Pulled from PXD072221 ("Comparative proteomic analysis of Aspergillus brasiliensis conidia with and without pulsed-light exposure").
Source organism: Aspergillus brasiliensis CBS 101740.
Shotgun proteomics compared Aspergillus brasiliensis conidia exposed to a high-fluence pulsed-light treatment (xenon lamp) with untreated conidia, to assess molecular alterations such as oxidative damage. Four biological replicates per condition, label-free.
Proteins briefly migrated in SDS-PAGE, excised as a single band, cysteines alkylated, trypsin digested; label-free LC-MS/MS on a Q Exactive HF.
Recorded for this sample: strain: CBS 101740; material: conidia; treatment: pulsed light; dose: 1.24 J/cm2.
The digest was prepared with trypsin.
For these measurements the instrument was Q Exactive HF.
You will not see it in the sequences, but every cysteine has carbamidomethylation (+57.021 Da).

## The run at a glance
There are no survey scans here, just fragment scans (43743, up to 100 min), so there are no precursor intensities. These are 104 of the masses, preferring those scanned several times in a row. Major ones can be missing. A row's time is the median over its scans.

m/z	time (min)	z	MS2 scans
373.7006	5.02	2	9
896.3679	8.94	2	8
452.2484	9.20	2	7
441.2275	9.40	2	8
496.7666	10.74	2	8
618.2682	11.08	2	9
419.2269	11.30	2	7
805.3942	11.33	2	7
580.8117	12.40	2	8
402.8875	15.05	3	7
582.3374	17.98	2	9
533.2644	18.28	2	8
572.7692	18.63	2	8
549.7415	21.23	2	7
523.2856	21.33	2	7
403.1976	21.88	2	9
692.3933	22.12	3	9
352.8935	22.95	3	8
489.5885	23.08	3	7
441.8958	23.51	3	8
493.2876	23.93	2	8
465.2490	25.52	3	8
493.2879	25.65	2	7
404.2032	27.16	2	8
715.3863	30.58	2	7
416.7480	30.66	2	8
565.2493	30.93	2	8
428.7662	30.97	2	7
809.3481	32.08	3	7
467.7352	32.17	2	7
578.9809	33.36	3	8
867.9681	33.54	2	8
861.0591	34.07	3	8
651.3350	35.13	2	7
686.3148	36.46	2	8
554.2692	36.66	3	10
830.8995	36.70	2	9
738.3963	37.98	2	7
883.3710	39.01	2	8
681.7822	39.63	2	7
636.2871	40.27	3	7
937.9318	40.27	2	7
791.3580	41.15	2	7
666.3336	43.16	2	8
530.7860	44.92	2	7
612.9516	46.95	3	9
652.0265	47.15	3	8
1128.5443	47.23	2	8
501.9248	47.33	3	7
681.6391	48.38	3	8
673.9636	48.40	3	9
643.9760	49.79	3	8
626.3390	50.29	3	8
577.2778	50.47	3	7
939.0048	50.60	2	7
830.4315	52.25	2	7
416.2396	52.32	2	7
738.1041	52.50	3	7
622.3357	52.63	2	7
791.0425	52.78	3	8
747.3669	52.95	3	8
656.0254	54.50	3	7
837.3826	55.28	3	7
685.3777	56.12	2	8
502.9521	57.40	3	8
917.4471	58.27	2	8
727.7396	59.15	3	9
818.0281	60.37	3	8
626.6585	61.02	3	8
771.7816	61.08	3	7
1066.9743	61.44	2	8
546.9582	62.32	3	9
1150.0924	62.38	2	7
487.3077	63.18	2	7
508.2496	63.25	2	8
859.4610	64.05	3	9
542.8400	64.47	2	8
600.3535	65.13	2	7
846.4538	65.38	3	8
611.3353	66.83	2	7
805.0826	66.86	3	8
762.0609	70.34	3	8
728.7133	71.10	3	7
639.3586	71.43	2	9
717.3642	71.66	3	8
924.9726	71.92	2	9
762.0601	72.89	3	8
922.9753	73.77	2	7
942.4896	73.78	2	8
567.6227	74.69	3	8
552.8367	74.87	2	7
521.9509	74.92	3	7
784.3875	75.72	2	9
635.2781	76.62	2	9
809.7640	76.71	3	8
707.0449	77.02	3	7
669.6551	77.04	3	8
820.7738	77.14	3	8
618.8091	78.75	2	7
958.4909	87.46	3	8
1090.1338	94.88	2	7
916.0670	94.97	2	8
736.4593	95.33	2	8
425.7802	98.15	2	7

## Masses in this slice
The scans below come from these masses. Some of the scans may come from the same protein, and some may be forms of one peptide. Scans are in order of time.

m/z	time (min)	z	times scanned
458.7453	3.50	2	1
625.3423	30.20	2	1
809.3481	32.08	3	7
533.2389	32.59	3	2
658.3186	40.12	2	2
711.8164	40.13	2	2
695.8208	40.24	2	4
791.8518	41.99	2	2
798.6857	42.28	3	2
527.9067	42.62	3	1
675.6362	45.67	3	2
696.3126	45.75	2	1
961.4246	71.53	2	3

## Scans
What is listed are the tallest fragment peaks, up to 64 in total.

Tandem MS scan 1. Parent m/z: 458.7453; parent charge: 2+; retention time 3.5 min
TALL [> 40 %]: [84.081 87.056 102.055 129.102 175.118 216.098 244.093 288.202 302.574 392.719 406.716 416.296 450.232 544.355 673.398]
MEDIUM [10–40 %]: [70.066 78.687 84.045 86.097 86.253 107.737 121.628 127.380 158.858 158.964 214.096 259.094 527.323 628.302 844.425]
Fragment ions: 175.118 [y1], 288.202 [y2], 416.296 [y3], 544.355 [y4], 673.398 [y5], 244.093 [b2], 527.323 [y4-NH3], 392.719 [y6-H2O²⁺], 87.056 [a1], 216.098 [a2], 450.232 [p-NH3²⁺], 84.045 [imm. E-H2O], 84.081 [imm. K-NH3], 86.097 [imm. L/I], 102.055 [imm. E]
Peptide call: NEEQKLR
Probability correct: 0.99
Source protein: Jacalin-type lectin domain-containing protein (ASPBRDRAFT_59581, A0A1L9U538)

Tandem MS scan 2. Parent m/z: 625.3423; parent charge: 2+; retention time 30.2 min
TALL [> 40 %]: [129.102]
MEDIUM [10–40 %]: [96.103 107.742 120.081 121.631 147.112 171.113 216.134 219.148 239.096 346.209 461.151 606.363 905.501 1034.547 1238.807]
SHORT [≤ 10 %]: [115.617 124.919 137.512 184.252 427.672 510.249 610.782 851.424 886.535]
Fragment ions: 147.112 [y1], 346.209 [y3], 606.363 [y5], 905.501 [y8], 1034.547 [y9], 216.134 [b2], 129.102 [y1-H2O], 120.081 [imm. F]
Peptide call: SKEDAILFAQK
Probability correct: 0.99
Source protein: NADH dehydrogenase [ubiquinone] iron-sulfur protein 4, mitochondrial (ASPBRDRAFT_142703, A0A1L9V2U0)

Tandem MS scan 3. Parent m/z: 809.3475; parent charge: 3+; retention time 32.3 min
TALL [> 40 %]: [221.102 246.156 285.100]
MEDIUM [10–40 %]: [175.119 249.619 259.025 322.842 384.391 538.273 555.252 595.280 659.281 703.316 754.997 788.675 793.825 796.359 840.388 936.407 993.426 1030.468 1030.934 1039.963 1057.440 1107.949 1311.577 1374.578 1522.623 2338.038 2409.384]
Fragment ions: 175.119 [y1], 246.156 [y2], 595.280 [y5], 796.359 [y8], 659.281 [y13²⁺], 1374.578 [y14], 793.825 [y16²⁺], 285.100 [b2], 703.316 [b6], 840.388 [b7], 555.252 [b10²⁺], 221.102 [b2-CH4SO]
Peptide call: M[Oxidation]HTFGLHPDGPFGGM[Dioxidation]GGSAYDAR
Probability correct: 0.35
Source protein: Jacalin-type lectin domain-containing protein (ASPBRDRAFT_59581, A0A1L9U538), if the peptide is right

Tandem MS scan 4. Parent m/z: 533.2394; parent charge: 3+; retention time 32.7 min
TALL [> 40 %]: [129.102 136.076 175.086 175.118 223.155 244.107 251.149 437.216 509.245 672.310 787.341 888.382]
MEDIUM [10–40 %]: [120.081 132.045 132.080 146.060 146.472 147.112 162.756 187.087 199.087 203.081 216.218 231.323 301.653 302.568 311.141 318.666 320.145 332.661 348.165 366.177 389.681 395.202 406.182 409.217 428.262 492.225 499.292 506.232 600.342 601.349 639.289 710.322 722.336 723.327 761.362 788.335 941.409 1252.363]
Fragment ions: 175.118 [y1], 395.202 [y3], 509.245 [y4], 672.310 [y5], 787.341 [y6], 888.382 [y7], 251.149 [b2], 366.177 [b3], 437.216 [b4], 639.289 [b5], 320.145 [b5²⁺], 710.322 [b6], 406.182 [b7²⁺], 492.225 [y4-NH3], 941.409 [y8-H2O], 348.165 [b3-H2O], 311.141 [b5-H2O²⁺], 223.155 [a2], 409.217 [a4], 136.076 [imm. Y]
Peptide call: HLDAW[Oxidation]ATDYNGYR
Probability correct: 0.90
Source protein: Jacalin-type lectin domain-containing protein (ASPBRDRAFT_59581, A0A1L9U538)

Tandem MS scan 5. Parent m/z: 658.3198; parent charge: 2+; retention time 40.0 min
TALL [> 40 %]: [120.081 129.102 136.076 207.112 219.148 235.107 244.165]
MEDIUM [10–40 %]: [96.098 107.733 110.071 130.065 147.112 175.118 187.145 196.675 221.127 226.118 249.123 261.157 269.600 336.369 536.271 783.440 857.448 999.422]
Fragment ions: 147.112 [y1], 244.165 [y2], 536.271 [y4], 235.107 [b2], 129.102 [y1-H2O], 207.112 [a2], 120.081 [imm. F], 136.076 [imm. Y]
Peptide call: AYANNFVYEPK
Probability correct: 0.90
Source protein: NADH dehydrogenase [ubiquinone] iron-sulfur protein 4, mitochondrial (ASPBRDRAFT_142703, A0A1L9V2U0)

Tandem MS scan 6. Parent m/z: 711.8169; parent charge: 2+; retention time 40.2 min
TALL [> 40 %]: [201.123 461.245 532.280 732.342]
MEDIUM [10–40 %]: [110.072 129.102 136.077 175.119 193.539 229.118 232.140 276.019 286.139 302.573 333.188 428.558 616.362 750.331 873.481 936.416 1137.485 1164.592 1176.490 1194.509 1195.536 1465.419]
Fragment ions: 175.119 [y1], 232.140 [y2], 333.188 [y3], 461.245 [y5], 532.280 [y6], 936.416 [y9], 1137.485 [y11], 1194.509 [y12], 229.118 [b2], 286.139 [b3], 732.342 [y7-H2O], 1176.490 [y12-H2O], 201.123 [a2]
Peptide call: DLGSNGEW[Dioxidation]AGATGR
Probability correct: 0.85
Source protein: Jacalin-type lectin domain-containing protein (ASPBRDRAFT_59581, A0A1L9U538)

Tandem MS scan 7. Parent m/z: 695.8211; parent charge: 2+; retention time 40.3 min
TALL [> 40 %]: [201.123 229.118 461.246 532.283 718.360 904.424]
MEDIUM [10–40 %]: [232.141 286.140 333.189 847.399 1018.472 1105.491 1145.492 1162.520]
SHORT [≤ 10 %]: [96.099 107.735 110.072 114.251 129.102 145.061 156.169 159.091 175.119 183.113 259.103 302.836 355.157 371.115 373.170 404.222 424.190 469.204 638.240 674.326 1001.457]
Compared with scan 6, the neutral mass is about 31.99 Da lighter. Shared peaks include scan 6's b2, b3, y1, y2, y3, y5 and y6. Shifted by that mass: that scan's y9 to 904.424, y11 to 1105.491, y12 to 1162.520.
Fragment ions: 175.119 [y1], 232.141 [y2], 333.189 [y3], 404.222 [y4], 461.246 [y5], 532.283 [y6], 718.360 [y7], 847.399 [y8], 904.424 [y9], 1018.472 [y10], 1105.491 [y11], 1162.520 [y12], 229.118 [b2], 286.140 [b3], 373.170 [b4], 1001.457 [y10-NH3], 1145.492 [y12-NH3], 355.157 [b4-H2O], 469.204 [b5-H2O], 201.123 [a2], 145.061 [int GS], 259.103 [int GSN], 159.091 [imm. W]
Peptide call: DLGSNGEWAGATGR
Probability correct: 0.99
Source protein: Jacalin-type lectin domain-containing protein (ASPBRDRAFT_59581, A0A1L9U538)

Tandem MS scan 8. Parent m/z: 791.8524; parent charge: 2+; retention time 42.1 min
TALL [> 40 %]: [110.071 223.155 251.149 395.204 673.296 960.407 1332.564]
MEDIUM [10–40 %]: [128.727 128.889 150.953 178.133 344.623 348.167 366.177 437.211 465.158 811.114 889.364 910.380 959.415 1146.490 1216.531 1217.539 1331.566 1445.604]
Relative to scan 4, this peptide measures about 15.01 Da lighter. Shared peaks include scan 4's b2, b3, b4 and y3.
Fragment ions: 395.204 [y3], 673.296 [y5], 889.364 [y7], 960.407 [y8], 1146.490 [y9], 1217.539 [y10], 1332.564 [y11], 1445.604 [y12], 251.149 [b2], 366.177 [b3], 437.211 [b4], 348.167 [b3-H2O], 223.155 [a2], 110.071 [imm. H]
Peptide call: HLDAWATDYN[Deamidated]GYR
Probability correct: 0.99
Source protein: Jacalin-type lectin domain-containing protein (ASPBRDRAFT_59581, A0A1L9U538)

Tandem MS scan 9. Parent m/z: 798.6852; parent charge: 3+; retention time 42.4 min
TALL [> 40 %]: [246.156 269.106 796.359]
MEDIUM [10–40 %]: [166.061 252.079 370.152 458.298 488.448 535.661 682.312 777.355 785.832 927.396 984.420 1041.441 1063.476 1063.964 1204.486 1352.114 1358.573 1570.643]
Fragment ions: 246.156 [y2], 682.312 [y6], 796.359 [y8], 1204.486 [y12], 1358.573 [y14], 1570.643 [y16], 785.832 [y16²⁺], 1063.476 [y21²⁺], 269.106 [b2], 370.152 [b3], 777.355 [p-CH4SO³⁺]
Peptide call: MHTFGLHPDGPFGGM[Oxidation]GGSAYDAR
Probability correct: 0.45
Not ruled out: MHTFGLHPDGP[Oxidation]FGGMGGSAYDAR 0.30; MHTFGLHP[Oxidation]DGPFGGMGGSAYDAR 0.10
Source protein: Jacalin-type lectin domain-containing protein (ASPBRDRAFT_59581, A0A1L9U538)

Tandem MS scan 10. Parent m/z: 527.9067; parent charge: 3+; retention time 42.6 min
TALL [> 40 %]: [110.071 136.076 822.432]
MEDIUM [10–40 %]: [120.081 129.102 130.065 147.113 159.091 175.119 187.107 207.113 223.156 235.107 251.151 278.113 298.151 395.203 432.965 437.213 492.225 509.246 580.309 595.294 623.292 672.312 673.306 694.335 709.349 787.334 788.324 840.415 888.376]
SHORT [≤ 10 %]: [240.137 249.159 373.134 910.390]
Against scan 8, the neutral mass is about 0.99 Da lighter. Recurring here: scan 8's b2, b4 and y3. Moved by the same mass: that scan's y5 to 672.312, y7 to 888.376.
Fragment ions: 175.119 [y1], 395.203 [y3], 509.246 [y4], 672.312 [y5], 787.334 [y6], 888.376 [y7], 251.151 [b2], 437.213 [b4], 623.292 [b5], 694.335 [b6], 492.225 [y4-NH3], 223.156 [a2], 595.294 [a5], 278.113 [int YN], 110.071 [imm. H], 136.076 [imm. Y], 159.091 [imm. W]
Peptide call: HLDAWATDYNGYR
Probability correct: 0.99
Source protein: Jacalin-type lectin domain-containing protein (ASPBRDRAFT_59581, A0A1L9U538)

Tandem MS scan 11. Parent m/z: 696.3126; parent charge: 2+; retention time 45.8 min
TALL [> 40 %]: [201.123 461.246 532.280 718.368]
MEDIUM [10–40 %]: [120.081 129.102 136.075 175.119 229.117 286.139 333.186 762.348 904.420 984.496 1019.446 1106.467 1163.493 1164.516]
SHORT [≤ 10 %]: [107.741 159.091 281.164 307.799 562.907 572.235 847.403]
Relative to scan 7, the neutral mass is about 0.98 Da heavier. The peaks in common include scan 7's b3, y1, y3, y5, y6, y7, y8 and y9. Moved by the same mass: that scan's y10 to 1019.446, y11 to 1106.467, y12 to 1163.493.
Fragment ions: 175.119 [y1], 333.186 [y3], 461.246 [y5], 532.280 [y6], 718.368 [y7], 847.403 [y8], 904.420 [y9], 1019.446 [y10], 1106.467 [y11], 1163.493 [y12], 229.117 [b2], 286.139 [b3], 201.123 [a2], 159.091 [imm. W]
Peptide call: DLGSN[Deamidated]GEWAGATGR
Probability correct: 0.99
Source protein: Jacalin-type lectin domain-containing protein (ASPBRDRAFT_59581, A0A1L9U538)

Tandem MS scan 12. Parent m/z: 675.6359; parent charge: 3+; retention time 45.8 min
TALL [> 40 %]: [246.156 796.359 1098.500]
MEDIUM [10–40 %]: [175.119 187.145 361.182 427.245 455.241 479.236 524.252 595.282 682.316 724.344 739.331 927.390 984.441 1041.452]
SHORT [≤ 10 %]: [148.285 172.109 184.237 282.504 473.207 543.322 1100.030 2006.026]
Fragment ions: 175.119 [y1], 246.156 [y2], 361.182 [y3], 524.252 [y4], 595.282 [y5], 682.316 [y6], 739.331 [y7], 796.359 [y8], 927.390 [y9], 1041.452 [y11], 455.241 [b4], 724.344 [b7], 984.441 [b9], 1098.500 [b11], 427.245 [a4]
Peptide call: FGLHPDGP[Oxidation]FGGMGGSAYDAR
Probability correct: 0.85
Not ruled out: FGLHPDGPFGGM[Oxidation]GGSAYDAR 0.10
Source protein: Jacalin-type lectin domain-containing protein (ASPBRDRAFT_59581, A0A1L9U538)

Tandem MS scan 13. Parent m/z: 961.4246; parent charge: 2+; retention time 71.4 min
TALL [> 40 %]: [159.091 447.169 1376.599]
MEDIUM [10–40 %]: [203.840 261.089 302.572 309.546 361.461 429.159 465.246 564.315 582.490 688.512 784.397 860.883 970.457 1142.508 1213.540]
Fragment ions: 465.246 [y4], 564.315 [y5], 784.397 [y7], 970.457 [y9], 1142.508 [y11], 1213.540 [y12], 1376.599 [y13], 261.089 [b2], 447.169 [b3], 429.159 [b3-H2O], 159.091 [imm. W]
Peptide call: EMWVYAGDGEGYVNGFK
Probability correct: 0.99
Source protein: Jacalin-type lectin domain-containing protein (ASPBRDRAFT_59581, A0A1L9U538)

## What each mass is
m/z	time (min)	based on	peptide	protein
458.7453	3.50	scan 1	NEEQKLR	Jacalin-type lectin domain-containing protein (A0A1L9U538)
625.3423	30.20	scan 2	SKEDAILFAQK	NADH dehydrogenase [ubiquinone] iron-sulfur protein 4, mitochondrial (A0A1L9V2U0)
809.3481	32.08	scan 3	M[Oxidation]HTFGLHPDGPFGGM[Dioxidation]GGSAYDAR (only a guess)	Jacalin-type lectin domain-containing protein (A0A1L9U538), if the peptide is right
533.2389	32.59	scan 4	HLDAW[Oxidation]ATDYNGYR	Jacalin-type lectin domain-containing protein (A0A1L9U538)
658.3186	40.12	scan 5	AYANNFVYEPK	NADH dehydrogenase [ubiquinone] iron-sulfur protein 4, mitochondrial (A0A1L9V2U0)
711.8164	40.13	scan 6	DLGSNGEW[Dioxidation]AGATGR	Jacalin-type lectin domain-containing protein (A0A1L9U538)
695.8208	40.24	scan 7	DLGSNGEWAGATGR	Jacalin-type lectin domain-containing protein (A0A1L9U538)
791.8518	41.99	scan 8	HLDAWATDYN[Deamidated]GYR	Jacalin-type lectin domain-containing protein (A0A1L9U538)
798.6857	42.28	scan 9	MHTFGLHPDGPFGGM[Oxidation]GGSAYDAR (site uncertain)	Jacalin-type lectin domain-containing protein (A0A1L9U538)
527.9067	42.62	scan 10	HLDAWATDYNGYR	Jacalin-type lectin domain-containing protein (A0A1L9U538)
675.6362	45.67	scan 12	FGLHPDGP[Oxidation]FGGMGGSAYDAR (site uncertain)	Jacalin-type lectin domain-containing protein (A0A1L9U538)
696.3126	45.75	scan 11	DLGSN[Deamidated]GEWAGATGR	Jacalin-type lectin domain-containing protein (A0A1L9U538)
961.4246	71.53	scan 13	EMWVYAGDGEGYVNGFK	Jacalin-type lectin domain-containing protein (A0A1L9U538)

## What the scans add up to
- Scans 1, 4, 6, 7, 8, 9, 10, 11, 12 and 13: 6 peptides of Jacalin-type lectin domain-containing protein (ASPBRDRAFT_59581, A0A1L9U538). These scans cover residues 1-43, 84-100 and 124-137 of its 156 residues. Scan 3 may belong here too.
- Scans 2 and 5: 2 peptides of NADH dehydrogenase [ubiquinone] iron-sulfur protein 4, mitochondrial (ASPBRDRAFT_142703, A0A1L9V2U0). These scans cover residues 172-182 and 201-211 of its 219 residues.